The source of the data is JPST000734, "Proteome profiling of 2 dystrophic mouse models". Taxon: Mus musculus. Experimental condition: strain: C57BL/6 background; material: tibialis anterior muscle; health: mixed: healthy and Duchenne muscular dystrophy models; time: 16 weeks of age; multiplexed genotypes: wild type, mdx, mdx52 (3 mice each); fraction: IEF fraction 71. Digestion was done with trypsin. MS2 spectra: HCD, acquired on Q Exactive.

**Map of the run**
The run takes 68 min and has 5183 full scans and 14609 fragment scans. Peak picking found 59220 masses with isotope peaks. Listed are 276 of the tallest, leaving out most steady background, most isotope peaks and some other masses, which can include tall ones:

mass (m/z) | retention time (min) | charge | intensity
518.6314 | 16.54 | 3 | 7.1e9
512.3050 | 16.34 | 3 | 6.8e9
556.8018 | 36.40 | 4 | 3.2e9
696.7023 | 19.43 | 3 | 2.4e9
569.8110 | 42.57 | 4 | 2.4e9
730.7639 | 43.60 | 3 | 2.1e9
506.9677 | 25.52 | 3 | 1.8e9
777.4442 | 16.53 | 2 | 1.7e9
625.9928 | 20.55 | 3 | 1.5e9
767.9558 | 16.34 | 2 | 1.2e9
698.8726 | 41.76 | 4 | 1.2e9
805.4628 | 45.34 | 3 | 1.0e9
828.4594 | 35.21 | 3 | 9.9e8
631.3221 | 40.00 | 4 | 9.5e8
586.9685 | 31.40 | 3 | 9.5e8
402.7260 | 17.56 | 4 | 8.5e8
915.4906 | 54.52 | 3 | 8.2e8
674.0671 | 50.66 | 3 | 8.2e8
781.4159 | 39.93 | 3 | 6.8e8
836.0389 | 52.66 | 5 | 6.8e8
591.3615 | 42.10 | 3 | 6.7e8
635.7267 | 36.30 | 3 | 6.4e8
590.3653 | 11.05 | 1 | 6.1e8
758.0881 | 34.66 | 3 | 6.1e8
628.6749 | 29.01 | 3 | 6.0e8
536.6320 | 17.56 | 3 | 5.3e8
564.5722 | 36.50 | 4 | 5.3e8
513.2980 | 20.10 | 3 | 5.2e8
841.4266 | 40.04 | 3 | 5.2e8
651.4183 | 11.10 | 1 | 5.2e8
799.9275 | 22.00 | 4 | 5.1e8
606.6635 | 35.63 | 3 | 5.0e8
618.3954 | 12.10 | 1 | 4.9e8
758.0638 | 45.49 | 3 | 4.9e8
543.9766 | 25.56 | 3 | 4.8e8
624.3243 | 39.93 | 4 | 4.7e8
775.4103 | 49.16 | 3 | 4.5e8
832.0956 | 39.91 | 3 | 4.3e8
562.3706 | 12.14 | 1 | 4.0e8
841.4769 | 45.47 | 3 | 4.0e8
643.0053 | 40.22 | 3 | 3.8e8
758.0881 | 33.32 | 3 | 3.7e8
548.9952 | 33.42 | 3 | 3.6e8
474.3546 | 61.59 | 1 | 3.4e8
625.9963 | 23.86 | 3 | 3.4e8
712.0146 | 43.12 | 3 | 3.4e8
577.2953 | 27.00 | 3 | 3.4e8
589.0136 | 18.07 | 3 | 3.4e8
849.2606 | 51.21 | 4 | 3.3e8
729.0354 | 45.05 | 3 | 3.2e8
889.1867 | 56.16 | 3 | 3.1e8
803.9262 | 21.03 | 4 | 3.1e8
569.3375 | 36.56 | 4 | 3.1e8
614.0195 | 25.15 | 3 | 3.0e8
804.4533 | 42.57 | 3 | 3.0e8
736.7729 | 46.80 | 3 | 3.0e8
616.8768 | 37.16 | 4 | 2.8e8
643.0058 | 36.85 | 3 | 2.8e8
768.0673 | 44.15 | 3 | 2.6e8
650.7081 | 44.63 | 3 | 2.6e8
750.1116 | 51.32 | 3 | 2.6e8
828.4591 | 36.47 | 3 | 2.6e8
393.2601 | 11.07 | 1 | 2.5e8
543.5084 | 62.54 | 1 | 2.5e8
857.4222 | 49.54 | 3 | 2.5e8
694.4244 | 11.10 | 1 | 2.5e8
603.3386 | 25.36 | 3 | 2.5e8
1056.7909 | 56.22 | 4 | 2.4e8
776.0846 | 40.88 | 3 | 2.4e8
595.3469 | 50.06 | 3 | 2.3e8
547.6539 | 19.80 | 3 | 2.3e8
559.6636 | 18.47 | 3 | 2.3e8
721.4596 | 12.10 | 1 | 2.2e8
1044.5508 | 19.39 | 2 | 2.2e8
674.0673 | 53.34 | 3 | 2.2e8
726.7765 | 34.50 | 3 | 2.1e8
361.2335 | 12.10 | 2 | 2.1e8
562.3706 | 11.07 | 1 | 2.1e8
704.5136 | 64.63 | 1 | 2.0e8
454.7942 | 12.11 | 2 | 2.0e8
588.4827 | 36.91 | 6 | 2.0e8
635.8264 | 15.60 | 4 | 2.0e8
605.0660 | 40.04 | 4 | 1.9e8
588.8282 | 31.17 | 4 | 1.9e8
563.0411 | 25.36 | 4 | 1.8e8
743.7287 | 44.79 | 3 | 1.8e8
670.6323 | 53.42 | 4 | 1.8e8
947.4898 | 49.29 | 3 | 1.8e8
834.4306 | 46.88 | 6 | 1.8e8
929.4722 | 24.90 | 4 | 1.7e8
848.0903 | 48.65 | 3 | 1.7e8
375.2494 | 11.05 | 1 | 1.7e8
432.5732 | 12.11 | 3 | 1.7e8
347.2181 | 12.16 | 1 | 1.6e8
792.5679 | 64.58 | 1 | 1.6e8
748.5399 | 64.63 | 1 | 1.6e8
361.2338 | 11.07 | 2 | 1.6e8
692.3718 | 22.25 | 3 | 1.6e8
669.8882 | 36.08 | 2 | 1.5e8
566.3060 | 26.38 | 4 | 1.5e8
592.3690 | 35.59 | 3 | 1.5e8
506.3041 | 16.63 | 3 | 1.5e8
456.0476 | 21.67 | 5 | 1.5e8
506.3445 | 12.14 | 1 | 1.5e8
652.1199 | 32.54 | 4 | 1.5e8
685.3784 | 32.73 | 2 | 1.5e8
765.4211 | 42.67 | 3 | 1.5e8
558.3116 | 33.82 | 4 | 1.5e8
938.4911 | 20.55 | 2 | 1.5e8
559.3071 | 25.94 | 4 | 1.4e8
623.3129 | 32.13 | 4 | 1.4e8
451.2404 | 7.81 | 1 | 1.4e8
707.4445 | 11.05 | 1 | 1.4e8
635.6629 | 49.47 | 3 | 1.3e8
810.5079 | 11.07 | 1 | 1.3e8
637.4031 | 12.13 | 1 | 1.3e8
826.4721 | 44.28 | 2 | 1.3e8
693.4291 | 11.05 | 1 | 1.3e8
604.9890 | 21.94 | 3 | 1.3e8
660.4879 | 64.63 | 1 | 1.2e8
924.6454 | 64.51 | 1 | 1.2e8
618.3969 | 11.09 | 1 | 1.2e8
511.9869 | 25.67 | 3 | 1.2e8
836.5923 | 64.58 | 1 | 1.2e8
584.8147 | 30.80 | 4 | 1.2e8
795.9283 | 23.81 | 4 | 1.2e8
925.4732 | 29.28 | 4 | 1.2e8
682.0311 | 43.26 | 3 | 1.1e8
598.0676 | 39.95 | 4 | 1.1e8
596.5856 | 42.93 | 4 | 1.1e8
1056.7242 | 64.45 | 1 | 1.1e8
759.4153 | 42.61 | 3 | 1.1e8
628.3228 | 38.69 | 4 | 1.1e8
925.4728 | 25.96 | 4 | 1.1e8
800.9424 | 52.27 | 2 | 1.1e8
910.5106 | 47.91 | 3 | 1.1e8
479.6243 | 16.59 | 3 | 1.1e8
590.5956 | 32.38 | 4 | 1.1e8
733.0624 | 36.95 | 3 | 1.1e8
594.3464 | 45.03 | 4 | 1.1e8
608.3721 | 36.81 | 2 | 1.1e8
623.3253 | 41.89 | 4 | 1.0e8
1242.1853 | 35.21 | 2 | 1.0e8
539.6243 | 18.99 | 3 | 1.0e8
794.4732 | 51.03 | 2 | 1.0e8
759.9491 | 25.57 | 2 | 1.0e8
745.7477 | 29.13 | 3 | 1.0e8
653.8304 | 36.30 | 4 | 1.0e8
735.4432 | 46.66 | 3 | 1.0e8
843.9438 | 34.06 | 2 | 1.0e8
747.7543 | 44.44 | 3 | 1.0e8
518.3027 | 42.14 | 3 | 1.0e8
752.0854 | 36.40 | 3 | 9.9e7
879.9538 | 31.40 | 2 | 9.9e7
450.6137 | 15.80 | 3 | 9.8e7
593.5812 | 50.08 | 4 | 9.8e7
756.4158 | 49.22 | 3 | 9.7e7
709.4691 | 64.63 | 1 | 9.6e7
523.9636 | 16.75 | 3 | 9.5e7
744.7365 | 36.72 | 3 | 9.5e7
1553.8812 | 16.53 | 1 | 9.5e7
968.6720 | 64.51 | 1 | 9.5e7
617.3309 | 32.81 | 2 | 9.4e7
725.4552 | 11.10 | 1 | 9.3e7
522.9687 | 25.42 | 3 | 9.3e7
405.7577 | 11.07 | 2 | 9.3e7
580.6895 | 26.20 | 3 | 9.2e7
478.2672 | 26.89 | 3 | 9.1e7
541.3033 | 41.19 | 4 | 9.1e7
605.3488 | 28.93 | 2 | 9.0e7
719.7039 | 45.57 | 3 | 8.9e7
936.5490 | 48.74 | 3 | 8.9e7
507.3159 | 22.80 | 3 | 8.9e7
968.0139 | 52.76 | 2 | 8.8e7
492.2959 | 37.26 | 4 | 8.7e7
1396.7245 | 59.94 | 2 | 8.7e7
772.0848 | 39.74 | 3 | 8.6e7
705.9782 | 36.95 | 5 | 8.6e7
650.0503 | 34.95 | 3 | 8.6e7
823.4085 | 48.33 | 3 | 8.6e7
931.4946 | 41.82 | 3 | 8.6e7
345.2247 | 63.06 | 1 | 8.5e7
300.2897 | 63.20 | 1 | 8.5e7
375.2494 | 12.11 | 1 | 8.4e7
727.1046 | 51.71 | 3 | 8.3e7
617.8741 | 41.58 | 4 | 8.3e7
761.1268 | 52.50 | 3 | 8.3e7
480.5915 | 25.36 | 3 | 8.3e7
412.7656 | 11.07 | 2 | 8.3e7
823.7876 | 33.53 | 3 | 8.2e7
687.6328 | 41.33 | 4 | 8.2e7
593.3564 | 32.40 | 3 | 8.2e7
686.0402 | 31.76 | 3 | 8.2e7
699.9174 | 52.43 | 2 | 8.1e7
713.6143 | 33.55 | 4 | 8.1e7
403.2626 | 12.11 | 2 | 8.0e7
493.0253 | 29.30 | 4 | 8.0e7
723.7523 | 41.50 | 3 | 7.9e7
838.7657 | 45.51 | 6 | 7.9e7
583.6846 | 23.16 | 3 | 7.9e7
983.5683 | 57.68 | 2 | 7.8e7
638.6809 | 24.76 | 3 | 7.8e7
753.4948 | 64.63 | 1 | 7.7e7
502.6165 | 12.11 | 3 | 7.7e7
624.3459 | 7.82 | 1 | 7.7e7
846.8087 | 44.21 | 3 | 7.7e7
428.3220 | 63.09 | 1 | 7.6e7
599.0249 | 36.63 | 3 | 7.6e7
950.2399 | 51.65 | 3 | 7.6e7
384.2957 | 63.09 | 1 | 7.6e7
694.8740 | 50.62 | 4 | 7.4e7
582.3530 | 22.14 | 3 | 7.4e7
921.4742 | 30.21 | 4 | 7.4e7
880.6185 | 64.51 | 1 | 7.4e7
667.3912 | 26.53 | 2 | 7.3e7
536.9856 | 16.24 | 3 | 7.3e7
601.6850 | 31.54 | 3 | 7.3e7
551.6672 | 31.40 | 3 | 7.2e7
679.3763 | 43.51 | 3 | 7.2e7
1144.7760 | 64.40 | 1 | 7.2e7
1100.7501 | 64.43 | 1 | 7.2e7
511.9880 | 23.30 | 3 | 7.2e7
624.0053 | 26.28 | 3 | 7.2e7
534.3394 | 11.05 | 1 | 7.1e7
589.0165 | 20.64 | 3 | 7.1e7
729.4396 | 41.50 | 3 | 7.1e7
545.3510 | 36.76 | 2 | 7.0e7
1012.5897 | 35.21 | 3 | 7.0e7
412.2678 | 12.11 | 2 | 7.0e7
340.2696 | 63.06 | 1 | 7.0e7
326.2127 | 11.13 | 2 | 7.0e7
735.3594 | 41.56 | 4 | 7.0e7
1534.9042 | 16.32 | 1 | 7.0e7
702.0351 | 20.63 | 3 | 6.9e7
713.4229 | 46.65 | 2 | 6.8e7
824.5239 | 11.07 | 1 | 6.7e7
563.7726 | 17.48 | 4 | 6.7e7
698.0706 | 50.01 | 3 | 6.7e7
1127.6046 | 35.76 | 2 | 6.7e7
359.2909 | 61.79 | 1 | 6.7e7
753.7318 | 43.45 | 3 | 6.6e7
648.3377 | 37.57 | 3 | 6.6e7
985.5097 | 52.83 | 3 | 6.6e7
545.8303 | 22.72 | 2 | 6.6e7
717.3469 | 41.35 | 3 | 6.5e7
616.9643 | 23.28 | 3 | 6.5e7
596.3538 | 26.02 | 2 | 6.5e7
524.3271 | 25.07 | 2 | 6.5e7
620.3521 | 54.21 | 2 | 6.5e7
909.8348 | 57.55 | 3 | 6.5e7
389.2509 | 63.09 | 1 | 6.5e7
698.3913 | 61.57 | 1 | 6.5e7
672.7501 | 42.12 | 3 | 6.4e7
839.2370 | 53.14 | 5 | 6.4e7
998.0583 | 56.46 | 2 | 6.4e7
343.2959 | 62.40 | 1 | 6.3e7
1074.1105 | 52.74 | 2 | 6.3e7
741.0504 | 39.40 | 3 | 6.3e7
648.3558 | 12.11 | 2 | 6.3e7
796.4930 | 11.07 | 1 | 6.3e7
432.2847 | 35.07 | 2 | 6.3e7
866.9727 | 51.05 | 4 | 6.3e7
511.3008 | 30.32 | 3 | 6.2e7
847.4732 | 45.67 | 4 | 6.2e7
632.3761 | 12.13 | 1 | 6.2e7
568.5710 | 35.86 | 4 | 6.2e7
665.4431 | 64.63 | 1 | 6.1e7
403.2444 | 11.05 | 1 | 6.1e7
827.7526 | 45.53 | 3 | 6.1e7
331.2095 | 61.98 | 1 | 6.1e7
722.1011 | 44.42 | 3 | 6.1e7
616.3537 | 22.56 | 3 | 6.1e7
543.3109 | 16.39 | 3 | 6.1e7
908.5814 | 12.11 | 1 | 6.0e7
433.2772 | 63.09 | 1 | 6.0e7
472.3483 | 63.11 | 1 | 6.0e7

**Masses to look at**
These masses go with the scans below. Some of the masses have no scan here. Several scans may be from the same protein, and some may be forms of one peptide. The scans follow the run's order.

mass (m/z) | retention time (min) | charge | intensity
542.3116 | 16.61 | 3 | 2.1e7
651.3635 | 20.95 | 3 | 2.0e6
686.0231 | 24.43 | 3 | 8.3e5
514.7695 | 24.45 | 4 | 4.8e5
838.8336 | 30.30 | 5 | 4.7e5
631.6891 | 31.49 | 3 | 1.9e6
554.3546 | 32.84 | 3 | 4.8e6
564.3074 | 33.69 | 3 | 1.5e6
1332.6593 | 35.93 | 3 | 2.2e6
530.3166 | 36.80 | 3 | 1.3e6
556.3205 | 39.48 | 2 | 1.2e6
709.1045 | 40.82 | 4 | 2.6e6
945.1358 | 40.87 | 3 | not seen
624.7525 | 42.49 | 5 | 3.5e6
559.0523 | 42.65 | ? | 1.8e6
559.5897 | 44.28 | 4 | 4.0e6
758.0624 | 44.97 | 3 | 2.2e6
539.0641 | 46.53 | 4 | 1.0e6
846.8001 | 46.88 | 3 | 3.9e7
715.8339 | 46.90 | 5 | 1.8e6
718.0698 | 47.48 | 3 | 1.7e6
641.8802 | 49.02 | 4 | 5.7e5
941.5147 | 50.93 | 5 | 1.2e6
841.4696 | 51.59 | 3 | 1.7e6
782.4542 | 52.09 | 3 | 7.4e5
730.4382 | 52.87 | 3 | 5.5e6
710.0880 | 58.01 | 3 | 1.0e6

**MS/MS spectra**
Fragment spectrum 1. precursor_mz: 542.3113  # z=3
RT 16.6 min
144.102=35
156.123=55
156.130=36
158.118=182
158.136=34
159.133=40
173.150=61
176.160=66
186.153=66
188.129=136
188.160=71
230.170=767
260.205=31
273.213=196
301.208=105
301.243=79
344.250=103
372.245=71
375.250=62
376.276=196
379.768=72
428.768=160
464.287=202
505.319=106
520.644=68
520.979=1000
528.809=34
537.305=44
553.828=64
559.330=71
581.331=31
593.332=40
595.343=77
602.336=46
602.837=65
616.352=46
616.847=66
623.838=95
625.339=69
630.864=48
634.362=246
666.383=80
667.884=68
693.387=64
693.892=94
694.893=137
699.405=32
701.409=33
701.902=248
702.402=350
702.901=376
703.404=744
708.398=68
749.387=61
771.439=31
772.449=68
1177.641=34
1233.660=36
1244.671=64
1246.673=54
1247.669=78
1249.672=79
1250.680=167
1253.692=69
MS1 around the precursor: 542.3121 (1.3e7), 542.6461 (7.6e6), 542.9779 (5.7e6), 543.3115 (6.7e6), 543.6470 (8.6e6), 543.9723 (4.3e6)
Fragment matches: nothing assigned
ID: no peptide assigned

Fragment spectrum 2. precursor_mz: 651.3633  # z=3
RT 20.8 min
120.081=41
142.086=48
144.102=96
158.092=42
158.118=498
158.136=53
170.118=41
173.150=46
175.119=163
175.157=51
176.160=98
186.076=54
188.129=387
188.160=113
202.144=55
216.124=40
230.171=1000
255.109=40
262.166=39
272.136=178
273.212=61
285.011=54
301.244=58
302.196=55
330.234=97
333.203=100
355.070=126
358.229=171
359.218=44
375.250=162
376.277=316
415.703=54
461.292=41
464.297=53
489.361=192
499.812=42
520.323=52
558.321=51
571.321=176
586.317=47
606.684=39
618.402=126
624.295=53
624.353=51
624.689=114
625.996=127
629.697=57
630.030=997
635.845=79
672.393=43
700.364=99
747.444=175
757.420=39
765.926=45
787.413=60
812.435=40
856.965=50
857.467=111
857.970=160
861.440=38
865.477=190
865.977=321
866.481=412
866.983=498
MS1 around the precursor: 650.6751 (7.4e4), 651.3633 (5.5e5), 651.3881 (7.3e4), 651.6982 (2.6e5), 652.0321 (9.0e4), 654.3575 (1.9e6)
Fragment matches:
230.17	cleaved tag
330.23	a1
358.23	b1
376.28	y1
489.36	y2
558.32	a3
586.32	b3
618.40	y3
630.03	parent-CH4SO³⁺
747.44	y4
ID: [TMT6plex]-QNNM[Oxidation]K[TMT6plex]DEEIK[TMT6plex]
Confidence in the match: 0.90
Protein: Isoform 3 of Kinesin-like protein KIF1B (Kif1b, Q60575-3)

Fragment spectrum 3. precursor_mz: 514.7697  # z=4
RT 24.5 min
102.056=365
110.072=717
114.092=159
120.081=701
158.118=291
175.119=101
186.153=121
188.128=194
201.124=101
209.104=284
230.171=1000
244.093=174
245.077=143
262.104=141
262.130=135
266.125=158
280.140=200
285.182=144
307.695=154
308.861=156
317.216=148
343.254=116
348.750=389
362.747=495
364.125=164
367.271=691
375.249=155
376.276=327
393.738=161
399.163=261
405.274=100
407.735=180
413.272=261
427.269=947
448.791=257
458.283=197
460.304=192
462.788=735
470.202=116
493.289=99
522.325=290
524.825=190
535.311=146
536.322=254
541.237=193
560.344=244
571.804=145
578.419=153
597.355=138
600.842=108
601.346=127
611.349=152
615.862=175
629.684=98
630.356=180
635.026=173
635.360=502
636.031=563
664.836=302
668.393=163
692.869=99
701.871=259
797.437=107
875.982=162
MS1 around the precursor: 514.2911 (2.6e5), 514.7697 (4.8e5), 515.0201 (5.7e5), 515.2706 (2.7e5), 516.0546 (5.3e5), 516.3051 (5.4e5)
Fragment matches:
102.06	immonium E
110.07	immonium H
120.08	immonium F
230.17	cleaved tag
244.09	y2-H2O
245.08	y2-NH3
262.10	y2
280.14	int(AAH)
285.18	b3³⁺
308.86	b4³⁺
362.75	b2²⁺
399.16	y3
427.27	b3²⁺
462.79	b4²⁺
470.20	y4
536.32	b5²⁺
541.24	y5
600.84	b6²⁺
601.35	b6²⁺ isotope
635.36	b7-H2O²⁺
692.87	b8-H2O²⁺
701.87	b8²⁺
ID: [TMT6plex]-K[TMT6plex]HEAFESDLAAHQD
Confidence in the match: 0.99
Protein: Alpha-actinin-2 (Actn2, Q9JI91) (or a close relative)

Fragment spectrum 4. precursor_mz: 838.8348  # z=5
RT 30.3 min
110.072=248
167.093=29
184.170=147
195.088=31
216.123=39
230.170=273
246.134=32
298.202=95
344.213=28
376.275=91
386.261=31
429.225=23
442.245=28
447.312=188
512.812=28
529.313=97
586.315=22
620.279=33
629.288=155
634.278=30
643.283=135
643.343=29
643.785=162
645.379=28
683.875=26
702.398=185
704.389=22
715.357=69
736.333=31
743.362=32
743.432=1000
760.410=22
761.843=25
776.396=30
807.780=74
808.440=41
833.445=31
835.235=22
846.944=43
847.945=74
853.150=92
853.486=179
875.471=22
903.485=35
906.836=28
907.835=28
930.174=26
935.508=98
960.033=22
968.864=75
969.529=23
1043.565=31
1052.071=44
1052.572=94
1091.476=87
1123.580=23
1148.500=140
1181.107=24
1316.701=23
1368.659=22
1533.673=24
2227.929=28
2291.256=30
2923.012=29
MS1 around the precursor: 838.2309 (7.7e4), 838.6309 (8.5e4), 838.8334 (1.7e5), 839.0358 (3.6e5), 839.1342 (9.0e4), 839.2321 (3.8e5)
Fragment matches:
110.07	immonium H
230.17	cleaved tag
344.21	b1
376.28	y1
447.31	y2
586.32	b4
634.28	b11-H2O²⁺
643.28	b11²⁺
643.79	b11²⁺ isotope
645.38	y8²⁺
702.40	y10²⁺
715.36	b5
736.33	b13²⁺
760.41	y5-H2O
846.94	y13²⁺
853.15	y19³⁺
853.49	y19³⁺ isotope
875.47	y6
903.49	y14²⁺
935.51	y21³⁺
960.03	y15²⁺
1043.57	y17-NH3²⁺
1052.07	y17²⁺
1052.57	y17²⁺ isotope
1091.48	b9
1148.50	b10
ID: [TMT6plex]-NQGGESSSN[Deamidated]GHVSC[Carbamidomethyl]PK[TMT6plex]PSIISSDGGK[TMT6plex]GPSEDAK[TMT6plex] with an M+2 precursor
Confidence in the match: 0.90
Protein: Filamin-A-interacting protein 1 (Filip1, Q9CS72)

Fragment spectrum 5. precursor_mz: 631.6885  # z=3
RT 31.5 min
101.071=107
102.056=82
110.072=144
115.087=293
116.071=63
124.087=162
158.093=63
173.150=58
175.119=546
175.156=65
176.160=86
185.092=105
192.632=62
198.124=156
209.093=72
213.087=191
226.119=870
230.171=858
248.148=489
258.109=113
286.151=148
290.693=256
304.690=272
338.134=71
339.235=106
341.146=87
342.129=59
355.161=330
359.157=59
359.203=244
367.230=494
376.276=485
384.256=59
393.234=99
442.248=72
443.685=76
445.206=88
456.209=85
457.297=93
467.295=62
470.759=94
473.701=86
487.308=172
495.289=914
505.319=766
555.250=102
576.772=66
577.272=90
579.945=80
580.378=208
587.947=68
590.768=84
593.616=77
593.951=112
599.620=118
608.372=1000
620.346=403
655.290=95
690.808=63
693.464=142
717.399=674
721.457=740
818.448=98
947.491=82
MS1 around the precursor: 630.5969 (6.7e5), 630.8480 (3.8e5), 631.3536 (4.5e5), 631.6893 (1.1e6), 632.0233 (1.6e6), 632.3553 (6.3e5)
Fragment matches:
101.07	immonium Q
102.06	immonium E
110.07	immonium H
185.09	int(PD-CO)
198.12	int(PQ-CO)
213.09	int(PD)
226.12	int(PQ)
230.17	cleaved tag
248.15	b2²⁺
258.11	int(QE)
304.69	b3²⁺
339.24	a1
341.15	int(QET-H2O)
342.13	int(PDE)
355.16	int(PQE)
359.16	int(QET)
359.20	y4²⁺
367.23	b1
376.28	y1
456.21	int(PQET)
467.30	a2
487.31	y2-H2O
495.29	b2
505.32	y2
580.38	a3
608.37	b3
620.35	y3
693.46	a4
717.40	y4
721.46	b4
818.45	y5
947.49	y6
ID: [TMT6plex]-HQLLPQETPDEK[TMT6plex]
Confidence in the match: 0.99
Protein: Pleckstrin homology domain-containing family M member 1 (Plekhm1, Q7TSI1)

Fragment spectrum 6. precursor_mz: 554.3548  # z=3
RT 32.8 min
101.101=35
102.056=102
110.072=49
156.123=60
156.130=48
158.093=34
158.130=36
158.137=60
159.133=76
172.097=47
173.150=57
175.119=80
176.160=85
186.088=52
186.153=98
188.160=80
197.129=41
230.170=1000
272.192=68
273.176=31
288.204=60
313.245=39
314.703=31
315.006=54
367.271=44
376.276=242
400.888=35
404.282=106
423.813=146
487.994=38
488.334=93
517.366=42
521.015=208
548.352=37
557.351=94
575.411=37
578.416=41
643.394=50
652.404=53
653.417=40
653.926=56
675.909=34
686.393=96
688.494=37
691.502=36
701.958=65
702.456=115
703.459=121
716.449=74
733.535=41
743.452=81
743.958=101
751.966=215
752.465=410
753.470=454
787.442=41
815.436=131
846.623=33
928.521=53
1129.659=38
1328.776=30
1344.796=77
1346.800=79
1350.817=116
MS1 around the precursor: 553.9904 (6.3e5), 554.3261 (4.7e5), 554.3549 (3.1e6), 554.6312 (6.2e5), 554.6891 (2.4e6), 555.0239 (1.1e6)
Fragment matches:
102.06	immonium E
230.17	cleaved tag
367.27	y2²⁺
376.28	y1
423.81	y3²⁺
488.33	y4²⁺
548.35	parent-H2O³⁺
557.35	b2
643.39	b6²⁺
686.39	b3
733.54	y2
787.44	a4
815.44	b4
846.62	y3
928.52	b5
ID: [TMT6plex]-VK[Succinyl]EEIK[TMT6plex]K[TMT6plex]
Confidence in the match: 0.90
Protein: Apolipoprotein A-IV (Apoa4, P06728)

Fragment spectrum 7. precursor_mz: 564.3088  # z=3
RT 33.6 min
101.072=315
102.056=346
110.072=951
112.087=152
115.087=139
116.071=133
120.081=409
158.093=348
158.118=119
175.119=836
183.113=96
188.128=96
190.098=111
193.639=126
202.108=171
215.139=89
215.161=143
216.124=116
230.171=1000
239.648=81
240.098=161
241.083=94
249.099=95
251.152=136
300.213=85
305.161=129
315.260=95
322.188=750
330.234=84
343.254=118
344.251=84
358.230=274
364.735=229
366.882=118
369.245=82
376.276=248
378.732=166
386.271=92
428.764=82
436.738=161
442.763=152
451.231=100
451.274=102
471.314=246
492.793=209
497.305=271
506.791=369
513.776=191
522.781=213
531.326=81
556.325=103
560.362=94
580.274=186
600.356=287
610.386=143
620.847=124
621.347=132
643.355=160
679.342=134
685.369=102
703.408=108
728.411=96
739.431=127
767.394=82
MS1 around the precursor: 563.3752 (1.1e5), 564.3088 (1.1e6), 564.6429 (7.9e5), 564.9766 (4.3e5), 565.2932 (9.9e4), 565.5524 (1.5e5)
Fragment matches:
101.07	immonium Q
102.06	immonium E
112.09	immonium R-NH3
120.08	immonium F
158.09	y1-NH3
175.12	y1
193.64	b1²⁺
230.17	cleaved tag
305.16	y2-NH3
322.19	y2
378.73	b4²⁺
386.27	b1
442.76	b5²⁺
451.23	y3
497.31	b2-NH3
506.79	b6²⁺
556.33	b7²⁺
580.27	y4
610.39	b3-NH3
620.85	b8²⁺
621.35	b8²⁺ isotope
679.34	y5
685.37	b9²⁺
739.43	b4-NH3
ID: [TMT6plex]-RQLEQQVEEFR
Confidence in the match: 0.99
Protein: Apolipoprotein A-IV (Apoa4, P06728)

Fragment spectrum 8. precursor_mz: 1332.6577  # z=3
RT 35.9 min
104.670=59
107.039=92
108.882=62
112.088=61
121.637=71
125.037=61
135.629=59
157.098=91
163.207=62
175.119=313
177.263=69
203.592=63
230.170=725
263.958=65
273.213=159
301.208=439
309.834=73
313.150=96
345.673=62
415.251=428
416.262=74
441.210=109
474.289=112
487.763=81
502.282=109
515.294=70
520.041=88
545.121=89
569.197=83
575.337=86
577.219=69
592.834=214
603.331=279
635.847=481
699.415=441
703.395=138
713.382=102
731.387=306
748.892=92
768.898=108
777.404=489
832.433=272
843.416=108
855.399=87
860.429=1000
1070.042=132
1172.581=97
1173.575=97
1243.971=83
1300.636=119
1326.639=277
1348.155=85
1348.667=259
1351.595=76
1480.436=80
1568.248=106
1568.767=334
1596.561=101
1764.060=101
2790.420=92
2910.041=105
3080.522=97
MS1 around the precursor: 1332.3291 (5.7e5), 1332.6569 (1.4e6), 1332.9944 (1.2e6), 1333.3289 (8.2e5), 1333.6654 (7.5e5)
Fragment matches:
112.09	immonium R-NH3
175.12	y1
230.17	cleaved tag
273.21	a1
301.21	b1
313.15	int(PSQ)
415.25	b2
416.26	y4
441.21	int(PSQQ)
474.29	a3
502.28	b3
515.29	y10²⁺
575.34	a4
603.33	b4
635.85	y13²⁺
699.42	y7
703.40	a5
713.38	b5-H2O
731.39	b5
748.89	y15²⁺
768.90	y16-NH3²⁺
777.40	y16²⁺
832.43	a6
860.43	b6
1172.58	b9
1173.58	b9 isotope
1300.64	b10
1326.64	parent-NH3³⁺
1348.16	y29²⁺
1348.67	y29²⁺ isotope
ID: [TMT6plex]-ANSTQEPSQQPASSGASPLSASEGPESPGSSRPSVAGLR with an M+1 precursor
Confidence in the match: 0.90
Protein: PDZ and LIM domain protein 5 (Pdlim5, Q8CI51)

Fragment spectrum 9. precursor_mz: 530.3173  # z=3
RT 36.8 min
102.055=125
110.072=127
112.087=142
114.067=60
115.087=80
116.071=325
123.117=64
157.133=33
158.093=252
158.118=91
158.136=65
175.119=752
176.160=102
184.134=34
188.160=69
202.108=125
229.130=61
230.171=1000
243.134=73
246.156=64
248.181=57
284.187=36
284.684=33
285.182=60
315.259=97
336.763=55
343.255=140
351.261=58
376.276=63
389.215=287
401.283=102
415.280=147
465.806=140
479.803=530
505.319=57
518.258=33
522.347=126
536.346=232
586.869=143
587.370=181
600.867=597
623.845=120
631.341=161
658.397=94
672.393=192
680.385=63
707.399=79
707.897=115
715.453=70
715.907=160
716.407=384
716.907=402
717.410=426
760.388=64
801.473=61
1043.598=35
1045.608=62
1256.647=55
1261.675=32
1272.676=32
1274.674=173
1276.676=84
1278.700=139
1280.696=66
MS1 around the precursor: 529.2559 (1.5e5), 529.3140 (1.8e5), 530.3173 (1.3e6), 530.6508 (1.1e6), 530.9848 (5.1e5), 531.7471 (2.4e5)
Fragment matches:
102.06	immonium E
112.09	immonium R-NH3
158.09	y1-NH3
175.12	y1
229.13	y2-NH3
230.17	cleaved tag
246.16	y2
315.26	a1
343.26	b1
389.22	y3
415.28	b3²⁺
479.80	b4²⁺
518.26	y4
536.35	b5²⁺
600.87	b6²⁺
623.85	y8²⁺
631.34	y5
672.39	b7²⁺
760.39	y6
ID: [TMT6plex]-LK[TMT6plex]EELEE[Methyl]AR
Confidence in the match: 0.90
Protein: Eukaryotic translation initiation factor 4 gamma 1 (Eif4g1, Q6NZJ6)

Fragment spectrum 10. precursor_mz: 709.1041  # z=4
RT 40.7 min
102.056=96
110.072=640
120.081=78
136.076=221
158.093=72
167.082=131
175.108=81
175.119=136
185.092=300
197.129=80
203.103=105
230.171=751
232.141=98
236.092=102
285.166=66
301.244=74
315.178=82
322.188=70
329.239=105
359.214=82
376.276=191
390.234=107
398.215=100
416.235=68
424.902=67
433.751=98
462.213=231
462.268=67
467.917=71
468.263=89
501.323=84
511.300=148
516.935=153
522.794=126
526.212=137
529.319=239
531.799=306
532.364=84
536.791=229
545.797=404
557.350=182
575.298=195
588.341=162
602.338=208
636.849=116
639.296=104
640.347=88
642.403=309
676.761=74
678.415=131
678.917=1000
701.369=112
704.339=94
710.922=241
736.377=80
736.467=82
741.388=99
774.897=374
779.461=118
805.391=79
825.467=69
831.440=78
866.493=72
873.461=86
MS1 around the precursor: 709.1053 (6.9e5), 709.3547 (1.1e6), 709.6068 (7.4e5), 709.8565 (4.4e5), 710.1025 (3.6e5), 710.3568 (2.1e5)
Fragment matches:
102.06	immonium E
110.07	immonium H
158.09	y1-NH3
175.11	int(TT-CO)
175.12	y1
185.09	int(TT-H2O)
203.10	int(TT)
230.17	cleaved tag
232.14	y2
315.18	y3-CH4SO
359.21	b1
390.23	b5²⁺
416.24	b2
433.75	b6²⁺
462.21	y4-CH4SO
468.26	b7-H2O²⁺
501.32	a3
516.94	b12³⁺
526.21	y4
529.32	b3
536.79	b8-H2O²⁺
545.80	b8²⁺
575.30	y5-CH4SO
602.34	b9²⁺
636.85	b10-H2O²⁺
639.30	y5
642.40	b4
701.37	b11-H2O²⁺
704.34	y6-CH4SO
774.90	b12²⁺
779.46	b5
805.39	y7-CH4SO
831.44	b13²⁺
866.49	b6
ID: [TMT6plex]-EGLLHSSHISEELTTTTEIM[Oxidation]M[Oxidation]GR
Confidence in the match: 0.99
Protein: Beta-parvin (Parvb, Q9ES46)

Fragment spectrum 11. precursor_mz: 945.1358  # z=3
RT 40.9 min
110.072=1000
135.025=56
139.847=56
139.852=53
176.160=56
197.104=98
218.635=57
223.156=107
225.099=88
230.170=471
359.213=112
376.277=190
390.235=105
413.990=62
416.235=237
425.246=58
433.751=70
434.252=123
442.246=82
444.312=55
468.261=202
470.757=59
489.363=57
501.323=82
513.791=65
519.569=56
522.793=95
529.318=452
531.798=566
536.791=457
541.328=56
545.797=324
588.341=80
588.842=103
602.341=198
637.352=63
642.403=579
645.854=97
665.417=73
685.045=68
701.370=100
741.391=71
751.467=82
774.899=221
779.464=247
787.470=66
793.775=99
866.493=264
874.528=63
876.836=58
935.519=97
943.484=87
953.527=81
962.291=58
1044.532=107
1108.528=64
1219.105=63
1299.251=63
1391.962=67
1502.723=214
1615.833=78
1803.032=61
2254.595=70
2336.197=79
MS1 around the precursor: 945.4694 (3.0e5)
Same neutral mass as scan 10, at another charge and at about the same time. Shared peaks include scan 10's b4, b5, b5²⁺, b6, b6²⁺, b8²⁺, b9²⁺ and b12²⁺.
Fragment matches:
110.07	immonium H
197.10	int(HS-CO)
225.10	int(HS)
230.17	cleaved tag
359.21	b1
390.24	b5²⁺
416.24	b2
433.75	b6²⁺
468.26	b7-H2O²⁺
501.32	a3
529.32	b3
536.79	b8-H2O²⁺
545.80	b8²⁺
602.34	b9²⁺
642.40	b4
645.85	b10²⁺
701.37	b11-H2O²⁺
751.47	a5
774.90	b12²⁺
779.46	b5
866.49	b6
935.52	b7-H2O
953.53	b7
1108.53	y10-CH4SO
1219.11	b20-H2O²⁺
ID: [TMT6plex]-EGLLHSSHISEELTTTTEIM[Oxidation]M[Oxidation]GR
Confidence in the match: 0.99
Protein: Beta-parvin (Parvb, Q9ES46)

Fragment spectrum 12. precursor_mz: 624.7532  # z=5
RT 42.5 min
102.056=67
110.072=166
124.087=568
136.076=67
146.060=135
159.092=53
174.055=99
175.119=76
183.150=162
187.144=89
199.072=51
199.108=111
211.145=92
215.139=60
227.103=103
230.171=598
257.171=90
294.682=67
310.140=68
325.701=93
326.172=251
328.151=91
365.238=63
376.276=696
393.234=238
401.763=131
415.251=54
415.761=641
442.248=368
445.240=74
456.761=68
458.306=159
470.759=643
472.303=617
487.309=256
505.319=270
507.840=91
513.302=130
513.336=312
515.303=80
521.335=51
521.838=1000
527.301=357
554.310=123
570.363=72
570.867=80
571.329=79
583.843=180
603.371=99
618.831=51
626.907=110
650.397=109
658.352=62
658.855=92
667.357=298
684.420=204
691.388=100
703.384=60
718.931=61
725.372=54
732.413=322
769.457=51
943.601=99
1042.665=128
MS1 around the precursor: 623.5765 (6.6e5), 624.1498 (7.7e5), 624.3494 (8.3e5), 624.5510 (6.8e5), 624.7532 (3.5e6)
Fragment matches:
102.06	immonium E
110.07	immonium H
183.15	int(PI-CO)
187.14	int(TL-CO)
199.11	int(PE-CO)
211.15	int(PI)
215.14	int(TL)
227.10	int(PE)
230.17	cleaved tag
257.17	y2²⁺
310.14	int(PET-H2O)
325.70	y3²⁺
326.17	int(PID)
328.15	int(PET)
376.28	y1
415.76	b3²⁺
445.24	y9³⁺
472.30	b4²⁺
513.34	y2
521.84	b5²⁺
554.31	y7²⁺
570.36	b6²⁺
570.87	b6²⁺ isotope
618.83	y8²⁺
626.91	b7²⁺
650.40	y3
658.35	y9-H2O²⁺
658.86	y9-H2O²⁺ isotope
667.36	y9²⁺
684.42	b8²⁺
718.93	b9-H2O²⁺
769.46	b10-H2O²⁺
943.60	b4
1042.67	b5
ID: [TMT6plex]-K[TMT6plex]NEIVPIDSTLDPETLQDHHK[TMT6plex] with an M+3 precursor
Confidence in the match: 0.99
Protein: Nesprin-1 (Syne1, Q6ZWR6)

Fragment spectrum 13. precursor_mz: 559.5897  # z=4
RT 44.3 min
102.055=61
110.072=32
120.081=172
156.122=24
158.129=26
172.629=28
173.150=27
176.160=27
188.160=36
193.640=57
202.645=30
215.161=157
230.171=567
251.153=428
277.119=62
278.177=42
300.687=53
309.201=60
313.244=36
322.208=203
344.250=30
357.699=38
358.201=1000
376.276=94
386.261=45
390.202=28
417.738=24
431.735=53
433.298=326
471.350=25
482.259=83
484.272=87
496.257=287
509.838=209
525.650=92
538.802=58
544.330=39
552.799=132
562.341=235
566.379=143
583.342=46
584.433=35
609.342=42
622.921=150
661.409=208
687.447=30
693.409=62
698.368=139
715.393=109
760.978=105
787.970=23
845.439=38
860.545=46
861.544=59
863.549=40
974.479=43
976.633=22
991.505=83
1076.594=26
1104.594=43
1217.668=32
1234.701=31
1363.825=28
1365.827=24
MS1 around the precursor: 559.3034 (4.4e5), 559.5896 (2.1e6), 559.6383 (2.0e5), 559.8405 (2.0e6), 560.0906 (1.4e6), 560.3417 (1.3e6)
Fragment matches:
102.06	immonium E
120.08	immonium F
193.64	b1²⁺
230.17	cleaved tag
251.15	b2²⁺
277.12	int(FE)
300.69	b3²⁺
358.20	b4²⁺
376.28	y1
390.20	int(FEL)
431.74	b5²⁺
433.30	y2
471.35	int(IK[TMT6plex])
484.27	b2-NH3
496.26	b6²⁺
509.84	y5²⁺
525.65	b9³⁺
544.33	y3-H2O
552.80	b7²⁺
562.34	y3
566.38	y6²⁺
583.34	b3-NH3
584.43	int(LIK[TMT6plex])
609.34	b8²⁺
622.92	y7²⁺
661.41	y4
687.45	y8²⁺
698.37	b4-NH3
715.39	b4
760.98	y9²⁺
787.97	b9²⁺
845.44	b5-NH3
974.48	b6-NH3
991.51	b6
1076.59	a7
1104.59	b7
1217.67	b8
ID: [TMT6plex]-RDVDFELIK[TMT6plex]VEGK[TMT6plex]
Confidence in the match: 0.99
Protein: T-complex protein 1 subunit epsilon (Cct5, P80316)

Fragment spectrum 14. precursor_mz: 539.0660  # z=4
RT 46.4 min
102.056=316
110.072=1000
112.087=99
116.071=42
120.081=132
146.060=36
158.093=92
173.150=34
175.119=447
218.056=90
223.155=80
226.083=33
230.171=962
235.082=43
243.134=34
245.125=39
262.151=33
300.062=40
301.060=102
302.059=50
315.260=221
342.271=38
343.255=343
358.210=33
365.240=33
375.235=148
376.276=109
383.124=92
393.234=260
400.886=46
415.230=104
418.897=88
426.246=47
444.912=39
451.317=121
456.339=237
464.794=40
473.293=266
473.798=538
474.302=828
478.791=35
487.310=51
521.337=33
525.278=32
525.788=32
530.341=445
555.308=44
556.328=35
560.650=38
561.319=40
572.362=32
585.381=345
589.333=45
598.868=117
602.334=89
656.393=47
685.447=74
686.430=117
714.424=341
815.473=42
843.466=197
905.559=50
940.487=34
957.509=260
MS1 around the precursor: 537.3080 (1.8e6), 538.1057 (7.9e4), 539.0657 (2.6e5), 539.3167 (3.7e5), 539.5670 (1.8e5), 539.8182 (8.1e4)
Fragment matches:
102.06	immonium E
110.07	immonium H
112.09	immonium R-NH3
158.09	y1-NH3
175.12	y1
230.17	cleaved tag
243.13	int(LE)
245.13	y2-NH3
262.15	y2
315.26	a1
343.26	b1
358.21	y3-NH3
375.24	y3
456.34	b2
464.79	y6-H2O²⁺
473.29	int(K[TMT6plex]D)
473.80	y6²⁺
474.30	y4
521.34	y7-H2O²⁺
530.34	y7²⁺
560.65	b10³⁺
572.36	int(K[TMT6plex]DV)
585.38	b3
589.33	y5
598.87	y8²⁺
685.45	int(IK[TMT6plex]DV)
686.43	a4
714.42	b4
815.47	a5
843.47	b5
940.49	b6-NH3
957.51	b6
ID: [TMT6plex]-ILEEENHIK[TMT6plex]DVLSR
Confidence in the match: 0.99
Protein: Exportin-5 (Xpo5, Q924C1)

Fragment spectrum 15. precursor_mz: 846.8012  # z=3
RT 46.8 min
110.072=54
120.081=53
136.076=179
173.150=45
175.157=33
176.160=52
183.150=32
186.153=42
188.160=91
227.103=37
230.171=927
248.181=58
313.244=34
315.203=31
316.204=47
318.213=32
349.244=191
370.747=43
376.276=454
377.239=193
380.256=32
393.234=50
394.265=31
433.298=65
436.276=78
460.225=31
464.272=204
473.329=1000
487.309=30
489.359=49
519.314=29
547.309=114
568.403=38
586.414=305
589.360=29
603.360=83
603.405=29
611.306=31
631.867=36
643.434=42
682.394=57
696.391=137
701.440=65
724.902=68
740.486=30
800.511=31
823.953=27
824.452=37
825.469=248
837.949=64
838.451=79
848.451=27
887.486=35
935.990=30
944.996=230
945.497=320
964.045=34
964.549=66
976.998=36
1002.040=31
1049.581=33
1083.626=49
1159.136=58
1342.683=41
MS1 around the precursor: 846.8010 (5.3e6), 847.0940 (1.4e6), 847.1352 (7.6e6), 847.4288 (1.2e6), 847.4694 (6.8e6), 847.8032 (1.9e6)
Fragment matches:
120.08	immonium F
227.10	int(PE)
230.17	cleaved tag
349.24	a1
376.28	y1
377.24	b1
436.28	a2
464.27	b2
473.33	y2
547.31	b3-CH4SO
568.40	y3-H2O
586.41	y3
611.31	b3
701.44	y4
800.51	y5
825.47	parent-CH4SO³⁺
848.45	b6-CH4SO
964.55	y14²⁺
977.00	b14²⁺
1083.63	y8
ID: [TMT6plex]-FSM[Oxidation]PGFK[TMT6plex]GEGPEVDIPK[TMT6plex]
Confidence in the match: 0.99
Protein: AHNAK nucleoprotein (Ahnak, E9Q616)

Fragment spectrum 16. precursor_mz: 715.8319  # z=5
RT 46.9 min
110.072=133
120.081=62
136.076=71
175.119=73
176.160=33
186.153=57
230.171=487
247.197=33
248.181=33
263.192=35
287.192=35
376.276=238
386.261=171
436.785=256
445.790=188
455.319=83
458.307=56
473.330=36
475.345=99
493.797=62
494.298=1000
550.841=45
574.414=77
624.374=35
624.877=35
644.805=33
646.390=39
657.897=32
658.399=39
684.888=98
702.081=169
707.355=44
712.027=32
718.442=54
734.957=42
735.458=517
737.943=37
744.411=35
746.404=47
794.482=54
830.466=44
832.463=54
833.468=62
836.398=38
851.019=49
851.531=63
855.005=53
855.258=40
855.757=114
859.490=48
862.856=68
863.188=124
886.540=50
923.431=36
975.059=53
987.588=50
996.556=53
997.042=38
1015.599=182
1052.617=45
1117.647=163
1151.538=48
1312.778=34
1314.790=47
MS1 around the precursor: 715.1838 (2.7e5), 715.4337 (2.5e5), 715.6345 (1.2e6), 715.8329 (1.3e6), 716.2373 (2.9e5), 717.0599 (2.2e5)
Fragment matches:
120.08	immonium F
230.17	cleaved tag
287.19	b1
376.28	y1
436.79	b4²⁺
455.32	int(PK[TMT6plex])
475.35	y2
494.30	b5²⁺
550.84	b6²⁺
574.41	y3
624.37	b7²⁺
624.88	b7²⁺ isotope
702.08	b13³⁺
712.03	parent-NH3⁵⁺
735.46	y9²⁺
862.86	y17³⁺
863.19	y17³⁺ isotope
987.59	b5
1015.60	y7
1052.62	b13²⁺
ID: [TMT6plex]-GLK[TMT6plex]DDLFLAAK[TMT6plex]EDPK[TMT6plex]PSQEVVK[TMT6plex] with an M+2 precursor
Confidence in the match: 0.90
Protein: Histone-lysine N-methyltransferase Smyd1 (Smyd1, P97443)

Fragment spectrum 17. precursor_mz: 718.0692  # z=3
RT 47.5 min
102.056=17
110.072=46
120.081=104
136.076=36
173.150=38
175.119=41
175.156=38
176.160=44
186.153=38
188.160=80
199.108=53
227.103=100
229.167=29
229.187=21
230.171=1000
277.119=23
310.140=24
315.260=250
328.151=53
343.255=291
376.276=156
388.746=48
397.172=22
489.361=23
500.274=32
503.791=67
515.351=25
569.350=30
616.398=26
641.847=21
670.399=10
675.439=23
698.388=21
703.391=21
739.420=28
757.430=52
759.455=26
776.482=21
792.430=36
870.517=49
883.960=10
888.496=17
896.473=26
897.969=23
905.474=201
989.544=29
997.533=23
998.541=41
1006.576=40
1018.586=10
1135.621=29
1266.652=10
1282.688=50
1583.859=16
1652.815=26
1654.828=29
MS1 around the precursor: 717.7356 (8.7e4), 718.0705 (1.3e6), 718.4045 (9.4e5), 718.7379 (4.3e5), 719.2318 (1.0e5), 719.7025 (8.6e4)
Fragment matches:
102.06	immonium E
120.08	immonium F
199.11	int(PE-CO)
227.10	int(PE)
230.17	cleaved tag
277.12	int(FE)
310.14	int(PET-H2O)
315.26	a1
328.15	int(PET)
343.26	b1
376.28	y1
388.75	y4²⁺
503.79	y6²⁺
515.35	y2-NH3
569.35	b3
616.40	y3-NH3
641.85	y8²⁺
670.40	b4
698.39	y9²⁺
739.42	b5-H2O
757.43	b5
759.46	y4-NH3
776.48	y4
792.43	y11²⁺
870.52	b6
888.50	y5-NH3
896.47	y13-H2O²⁺
905.47	y13²⁺
989.54	y6-NH3
1006.58	y6
1135.62	y7
1282.69	y8
1583.86	y11
ID: [TMT6plex]-LPETSLFETEE[Methyl]TRK[TMT6plex]
Confidence in the match: 0.90
Protein: Lysine--tRNA ligase (Kars1, Q99MN1)

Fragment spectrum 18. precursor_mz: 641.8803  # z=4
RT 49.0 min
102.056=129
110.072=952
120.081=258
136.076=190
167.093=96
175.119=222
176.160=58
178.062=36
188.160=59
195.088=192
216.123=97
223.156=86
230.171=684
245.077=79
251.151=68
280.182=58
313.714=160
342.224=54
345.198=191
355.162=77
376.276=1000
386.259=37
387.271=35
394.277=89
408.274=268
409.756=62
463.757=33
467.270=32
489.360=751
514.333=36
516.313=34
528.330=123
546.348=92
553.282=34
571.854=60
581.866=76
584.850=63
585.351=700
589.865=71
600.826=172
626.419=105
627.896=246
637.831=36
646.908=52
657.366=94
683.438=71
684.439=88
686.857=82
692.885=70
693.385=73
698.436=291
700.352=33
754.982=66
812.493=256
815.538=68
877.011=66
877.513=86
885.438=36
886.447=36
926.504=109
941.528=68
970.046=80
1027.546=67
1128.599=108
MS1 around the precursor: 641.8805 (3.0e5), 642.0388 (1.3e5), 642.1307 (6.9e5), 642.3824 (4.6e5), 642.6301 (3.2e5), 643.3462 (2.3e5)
Fragment matches:
102.06	immonium E
110.07	immonium H
167.09	int(GH-CO)
195.09	int(GH)
223.16	int(HI-CO)
230.17	cleaved tag
245.08	int(DE)
251.15	int(HI)
313.71	y3²⁺
342.22	y4²⁺
345.20	b1
355.16	int(PE[Methyl]N)
376.28	y1
408.27	b3²⁺
489.36	y2
528.33	b5²⁺
585.35	b6²⁺
626.42	y3
683.44	y4
698.44	b8²⁺
754.98	b9²⁺
815.54	b3
877.01	b11²⁺
877.51	b11²⁺ isotope
941.53	y6
970.05	b13²⁺
ID: [TMT6plex]-DLK[TMT6plex]PE[Methyl]NILLDEEGHIK[TMT6plex]
Confidence in the match: 0.90
Protein: Ribosomal protein S6 kinase alpha-3 (Rps6ka3, P18654) (or a close relative)

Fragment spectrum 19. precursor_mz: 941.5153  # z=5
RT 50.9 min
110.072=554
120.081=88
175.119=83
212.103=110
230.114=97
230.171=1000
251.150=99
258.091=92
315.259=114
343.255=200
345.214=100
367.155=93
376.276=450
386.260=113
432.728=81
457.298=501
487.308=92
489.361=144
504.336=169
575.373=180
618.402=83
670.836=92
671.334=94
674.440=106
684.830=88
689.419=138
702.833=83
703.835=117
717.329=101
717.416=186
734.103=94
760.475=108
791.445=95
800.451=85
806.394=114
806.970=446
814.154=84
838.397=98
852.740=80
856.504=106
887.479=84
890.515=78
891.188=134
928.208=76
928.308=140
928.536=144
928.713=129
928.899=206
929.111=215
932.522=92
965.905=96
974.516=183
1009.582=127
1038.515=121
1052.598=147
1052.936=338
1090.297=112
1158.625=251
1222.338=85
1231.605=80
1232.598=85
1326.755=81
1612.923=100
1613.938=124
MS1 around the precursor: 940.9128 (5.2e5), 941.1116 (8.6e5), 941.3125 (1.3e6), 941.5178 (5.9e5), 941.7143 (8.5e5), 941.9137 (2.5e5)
Fragment matches:
110.07	immonium H
212.10	int(NP)
230.17	cleaved tag
251.15	int(HI)
258.09	int(PC[Carbamidomethyl])
315.26	a1
343.26	b1
376.28	y1
457.30	b2
487.31	y2-NH3
504.34	y2
575.37	y3
674.44	y4
689.42	a4
717.42	b4
800.45	b5-CH4SO
806.97	y10²⁺
856.50	y11²⁺
887.48	b6-CH4SO
890.52	y17³⁺
928.21	y18³⁺
928.54	y18³⁺ isotope
932.52	y6
965.91	y19³⁺
974.52	b7-CH4SO
1009.58	y20³⁺
1038.52	b7
1052.60	y21³⁺
1052.94	y21³⁺ isotope
1090.30	y22³⁺
1158.63	y8
1231.61	b9-CH4SO
1232.60	b9-CH4SO isotope
1326.76	y17-NH3²⁺
1612.92	y10
1613.94	y10 isotope
ID: [TMT6plex]-INPYM[Oxidation]SSPC[Carbamidomethyl]HIEMILTEK[TMT6plex]EQIVPK[TMT6plex]PEEEVAQK[TMT6plex] with an M+3 precursor
Confidence in the match: 0.98
Protein: Large ribosomal subunit protein uL22 (Rpl17, Q9CPR4)

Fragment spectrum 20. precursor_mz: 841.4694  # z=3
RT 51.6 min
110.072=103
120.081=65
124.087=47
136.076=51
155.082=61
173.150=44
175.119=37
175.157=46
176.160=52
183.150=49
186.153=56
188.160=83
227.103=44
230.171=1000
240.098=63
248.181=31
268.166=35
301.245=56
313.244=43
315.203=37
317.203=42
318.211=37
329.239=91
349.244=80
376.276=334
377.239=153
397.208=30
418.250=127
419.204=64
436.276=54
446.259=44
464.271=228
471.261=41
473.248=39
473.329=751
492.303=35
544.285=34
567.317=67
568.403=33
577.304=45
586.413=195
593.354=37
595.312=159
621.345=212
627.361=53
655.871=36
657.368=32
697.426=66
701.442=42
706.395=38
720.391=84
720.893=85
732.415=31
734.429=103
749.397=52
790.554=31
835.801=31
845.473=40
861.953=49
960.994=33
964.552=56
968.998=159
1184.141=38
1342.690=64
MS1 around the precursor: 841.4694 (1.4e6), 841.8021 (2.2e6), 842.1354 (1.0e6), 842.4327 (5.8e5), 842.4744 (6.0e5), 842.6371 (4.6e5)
Compared with scan 15, the neutral mass is about 16.00 Da lighter. The peaks in common include scan 15's b1, b2, y1, y2, y3, y4 and y14²⁺. Shifted by that mass, divided by the ion's charge: that scan's b3 to 595.31, b14²⁺ to 969.00.
Fragment matches:
120.08	immonium F
155.08	int(PG)
227.10	int(PE)
230.17	cleaved tag
349.24	a1
376.28	y1
377.24	b1
436.28	a2
446.26	b2-H2O
464.27	b2
473.33	y2
567.32	a3
568.40	y3-H2O
577.30	b3-H2O
586.41	y3
595.31	b3
627.36	b7²⁺
655.87	b8²⁺
701.44	y4
720.39	b9²⁺
720.89	b9²⁺ isotope
835.80	parent-NH3³⁺
845.47	int(PGFK[TMT6plex]GE)
861.95	b12²⁺
964.55	y14²⁺
969.00	b14²⁺
ID: [TMT6plex]-FSMPGFK[TMT6plex]GEGPEVDIPK[TMT6plex]
Confidence in the match: 0.99
Protein: AHNAK nucleoprotein (Ahnak, E9Q616)

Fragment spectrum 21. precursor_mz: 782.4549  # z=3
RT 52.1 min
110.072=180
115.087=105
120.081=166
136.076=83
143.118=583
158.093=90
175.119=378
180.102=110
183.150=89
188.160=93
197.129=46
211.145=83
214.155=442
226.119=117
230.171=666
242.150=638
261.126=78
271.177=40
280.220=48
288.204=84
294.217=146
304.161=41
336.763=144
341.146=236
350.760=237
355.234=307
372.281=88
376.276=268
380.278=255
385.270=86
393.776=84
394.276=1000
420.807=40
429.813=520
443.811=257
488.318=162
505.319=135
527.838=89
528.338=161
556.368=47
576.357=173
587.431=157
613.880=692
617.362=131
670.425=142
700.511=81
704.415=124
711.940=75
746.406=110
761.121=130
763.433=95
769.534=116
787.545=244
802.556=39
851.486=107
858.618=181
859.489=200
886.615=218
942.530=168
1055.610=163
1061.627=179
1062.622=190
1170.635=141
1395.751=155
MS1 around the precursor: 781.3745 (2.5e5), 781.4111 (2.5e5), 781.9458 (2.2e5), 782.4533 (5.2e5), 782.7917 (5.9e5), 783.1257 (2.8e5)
Fragment matches:
158.09	y1-NH3
175.12	y1
230.17	cleaved tag
271.18	y2-NH3
288.20	y2
294.22	b1²⁺
341.15	int(PQD)
350.76	b2²⁺
385.27	b3-H2O²⁺
394.28	b3²⁺
443.81	b4²⁺
488.32	y4
556.37	b6²⁺
587.43	b1
613.88	b7²⁺
617.36	y5
670.43	b8²⁺
700.51	b2
746.41	y6
761.12	parent-CH4SO³⁺
769.53	b3-H2O
787.55	b3
858.62	a4
859.49	y7
886.62	b4
942.53	y8-CH4SO
1055.61	y9-CH4SO
1170.64	y10-CH4SO
1395.75	y12-CH4SO
ID: [TMT6plex]-K[TMT6plex]LSVPQDLM[Oxidation]IEELSLR
Confidence in the match: 0.99
Protein: Myozenin-3 (Myoz3, Q8R4E4)

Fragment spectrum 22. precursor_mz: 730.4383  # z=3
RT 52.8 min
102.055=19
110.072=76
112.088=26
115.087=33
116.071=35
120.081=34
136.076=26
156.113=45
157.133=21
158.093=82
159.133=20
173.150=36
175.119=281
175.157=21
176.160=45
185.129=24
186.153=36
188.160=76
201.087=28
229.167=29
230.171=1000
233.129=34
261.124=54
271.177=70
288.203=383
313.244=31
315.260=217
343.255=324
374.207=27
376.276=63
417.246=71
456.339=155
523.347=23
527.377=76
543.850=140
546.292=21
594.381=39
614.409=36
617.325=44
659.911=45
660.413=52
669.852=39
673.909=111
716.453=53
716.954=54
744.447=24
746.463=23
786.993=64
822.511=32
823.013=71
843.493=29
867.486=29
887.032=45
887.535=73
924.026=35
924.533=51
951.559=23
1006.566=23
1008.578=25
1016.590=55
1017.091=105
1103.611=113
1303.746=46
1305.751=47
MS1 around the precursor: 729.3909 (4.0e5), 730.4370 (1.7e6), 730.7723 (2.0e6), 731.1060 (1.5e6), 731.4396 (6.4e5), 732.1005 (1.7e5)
Fragment matches:
102.06	immonium E
112.09	immonium R-NH3
136.08	immonium Y
157.13	int(LA-CO)
158.09	y1-NH3
175.12	y1
185.13	int(LA)
201.09	int(AE)
230.17	cleaved tag
233.13	int(PY-CO)
261.12	int(PY)
271.18	y2-NH3
288.20	y2
315.26	a1
343.26	b1
374.21	int(PYI)
417.25	y3
456.34	b2
527.38	b3
543.85	b6²⁺
546.29	y4
614.41	b4
617.33	y5
673.91	b8²⁺
786.99	b10²⁺
822.51	b11²⁺
843.49	y7
867.49	y13²⁺
887.03	b12²⁺
887.54	b12²⁺ isotope
924.03	y14²⁺
924.53	y14²⁺ isotope
951.56	b13²⁺
1006.57	y8
1103.61	y9
ID: [TMT6plex]-ILASDK[TMT6plex]PYILAEELR
Confidence in the match: 0.99
Protein: Alpha-actinin-2 (Actn2, Q9JI91)

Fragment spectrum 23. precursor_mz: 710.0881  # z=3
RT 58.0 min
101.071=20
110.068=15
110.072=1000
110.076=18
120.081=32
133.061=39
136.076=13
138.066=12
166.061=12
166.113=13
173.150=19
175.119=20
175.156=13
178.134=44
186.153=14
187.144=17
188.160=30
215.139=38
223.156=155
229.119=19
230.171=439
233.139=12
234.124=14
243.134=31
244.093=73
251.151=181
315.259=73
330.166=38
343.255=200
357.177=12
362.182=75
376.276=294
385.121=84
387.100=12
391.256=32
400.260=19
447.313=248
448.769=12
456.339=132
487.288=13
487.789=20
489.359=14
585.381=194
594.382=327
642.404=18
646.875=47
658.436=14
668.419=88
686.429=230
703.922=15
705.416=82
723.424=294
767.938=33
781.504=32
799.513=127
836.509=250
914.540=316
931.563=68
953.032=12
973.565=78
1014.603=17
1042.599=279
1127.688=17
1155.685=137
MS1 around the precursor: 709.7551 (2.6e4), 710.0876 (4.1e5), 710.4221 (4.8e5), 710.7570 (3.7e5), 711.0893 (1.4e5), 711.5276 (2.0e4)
Fragment matches:
101.07	immonium Q
110.07	immonium H
120.08	immonium F
187.14	int(TI-CO)
215.14	int(TI)
223.16	int(LH-CO)
229.12	int(ID)
230.17	cleaved tag
243.13	int(LE)
244.09	int(DQ)
251.15	int(LH)
315.26	a1
330.17	int(TID)
343.26	b1
357.18	int(IDQ)
376.28	y1
447.31	y2
456.34	b2
487.29	y6²⁺
585.38	b3
594.38	y3
646.88	b9²⁺
658.44	a4
668.42	b4-H2O
686.43	b4
705.42	y4-H2O
723.42	y4
767.94	b11²⁺
781.50	b5-H2O
799.51	b5
836.51	y5
914.54	b6
973.57	y6
1014.60	a7
1042.60	b7
1127.69	a8
1155.69	b8
ID: [TMT6plex]-LLETIDQLHLEFAK[TMT6plex]
Confidence in the match: 0.99
Protein: Alpha-actinin-2 (Actn2, Q9JI91)

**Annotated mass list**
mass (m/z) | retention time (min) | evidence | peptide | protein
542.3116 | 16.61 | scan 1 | unknown | -
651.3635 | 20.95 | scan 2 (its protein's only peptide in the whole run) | [TMT6plex]-QNNM[Oxidation]K[TMT6plex]DEEIK[TMT6plex] | Kif1b (rests on one peptide)
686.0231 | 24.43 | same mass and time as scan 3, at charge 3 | [TMT6plex]-K[TMT6plex]HEAFESDLAAHQD | Actn2 (or a close relative)
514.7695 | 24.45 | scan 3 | [TMT6plex]-K[TMT6plex]HEAFESDLAAHQD | Actn2 (or a close relative)
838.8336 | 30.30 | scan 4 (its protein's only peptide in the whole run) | [TMT6plex]-NQGGESSSN[Deamidated]GHVSC[Carbamidomethyl]PK[TMT6plex]PSIISSDGGK[TMT6plex]GPSEDAK[TMT6plex] with an M+2 precursor | Filip1 (rests on one peptide)
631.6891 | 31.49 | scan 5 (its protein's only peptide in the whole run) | [TMT6plex]-HQLLPQETPDEK[TMT6plex] | Plekhm1 (rests on one peptide)
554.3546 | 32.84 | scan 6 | [TMT6plex]-VK[Succinyl]EEIK[TMT6plex]K[TMT6plex] | Apoa4
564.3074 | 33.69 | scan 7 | [TMT6plex]-RQLEQQVEEFR | Apoa4
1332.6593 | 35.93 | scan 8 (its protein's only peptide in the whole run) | [TMT6plex]-ANSTQEPSQQPASSGASPLSASEGPESPGSSRPSVAGLR with an M+1 precursor | Pdlim5 (rests on one peptide)
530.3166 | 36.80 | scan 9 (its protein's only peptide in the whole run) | [TMT6plex]-LK[TMT6plex]EELEE[Methyl]AR | Eif4g1 (rests on one peptide)
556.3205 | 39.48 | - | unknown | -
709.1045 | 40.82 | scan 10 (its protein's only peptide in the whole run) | [TMT6plex]-EGLLHSSHISEELTTTTEIM[Oxidation]M[Oxidation]GR | Parvb (rests on one peptide)
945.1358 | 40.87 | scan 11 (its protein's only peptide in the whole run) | [TMT6plex]-EGLLHSSHISEELTTTTEIM[Oxidation]M[Oxidation]GR | Parvb (rests on one peptide)
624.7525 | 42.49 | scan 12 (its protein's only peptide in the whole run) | [TMT6plex]-K[TMT6plex]NEIVPIDSTLDPETLQDHHK[TMT6plex] with an M+3 precursor | Syne1 (rests on one peptide)
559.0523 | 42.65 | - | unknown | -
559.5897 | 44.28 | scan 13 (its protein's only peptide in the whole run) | [TMT6plex]-RDVDFELIK[TMT6plex]VEGK[TMT6plex] | Cct5 (rests on one peptide)
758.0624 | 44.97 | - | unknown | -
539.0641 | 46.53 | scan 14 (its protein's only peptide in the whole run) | [TMT6plex]-ILEEENHIK[TMT6plex]DVLSR | Xpo5 (rests on one peptide)
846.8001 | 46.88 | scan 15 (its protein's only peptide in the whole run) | [TMT6plex]-FSM[Oxidation]PGFK[TMT6plex]GEGPEVDIPK[TMT6plex] | Ahnak (rests on one peptide)
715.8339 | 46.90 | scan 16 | [TMT6plex]-GLK[TMT6plex]DDLFLAAK[TMT6plex]EDPK[TMT6plex]PSQEVVK[TMT6plex] with an M+2 precursor | Smyd1
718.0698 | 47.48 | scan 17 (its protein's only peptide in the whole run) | [TMT6plex]-LPETSLFETEE[Methyl]TRK[TMT6plex] | Kars1 (rests on one peptide)
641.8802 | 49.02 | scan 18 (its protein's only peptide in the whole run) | [TMT6plex]-DLK[TMT6plex]PE[Methyl]NILLDEEGHIK[TMT6plex] | Rps6ka3 (or a close relative) (rests on one peptide)
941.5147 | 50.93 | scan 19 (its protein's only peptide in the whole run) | [TMT6plex]-INPYM[Oxidation]SSPC[Carbamidomethyl]HIEMILTEK[TMT6plex]EQIVPK[TMT6plex]PEEEVAQK[TMT6plex] with an M+3 precursor | Rpl17 (rests on one peptide)
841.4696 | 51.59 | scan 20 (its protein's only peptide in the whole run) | [TMT6plex]-FSMPGFK[TMT6plex]GEGPEVDIPK[TMT6plex] | Ahnak (rests on one peptide)
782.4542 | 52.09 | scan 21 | [TMT6plex]-K[TMT6plex]LSVPQDLM[Oxidation]IEELSLR | Myoz3
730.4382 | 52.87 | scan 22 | [TMT6plex]-ILASDK[TMT6plex]PYILAEELR | Actn2
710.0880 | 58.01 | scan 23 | [TMT6plex]-LLETIDQLHLEFAK[TMT6plex] | Actn2

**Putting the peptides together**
- Scans 3, 22 and 23: 3 peptides of Alpha-actinin-2 (Actn2, Q9JI91). These scans cover residues 443-456, 510-523 and 837-851 of its 894 residues. 1 of the peptides could also come from a close relative.
- Scans 6 and 7: 2 peptides of Apolipoprotein A-IV (Apoa4, P06728). These scans cover residues 98-104 and 294-304 of its 395 residues.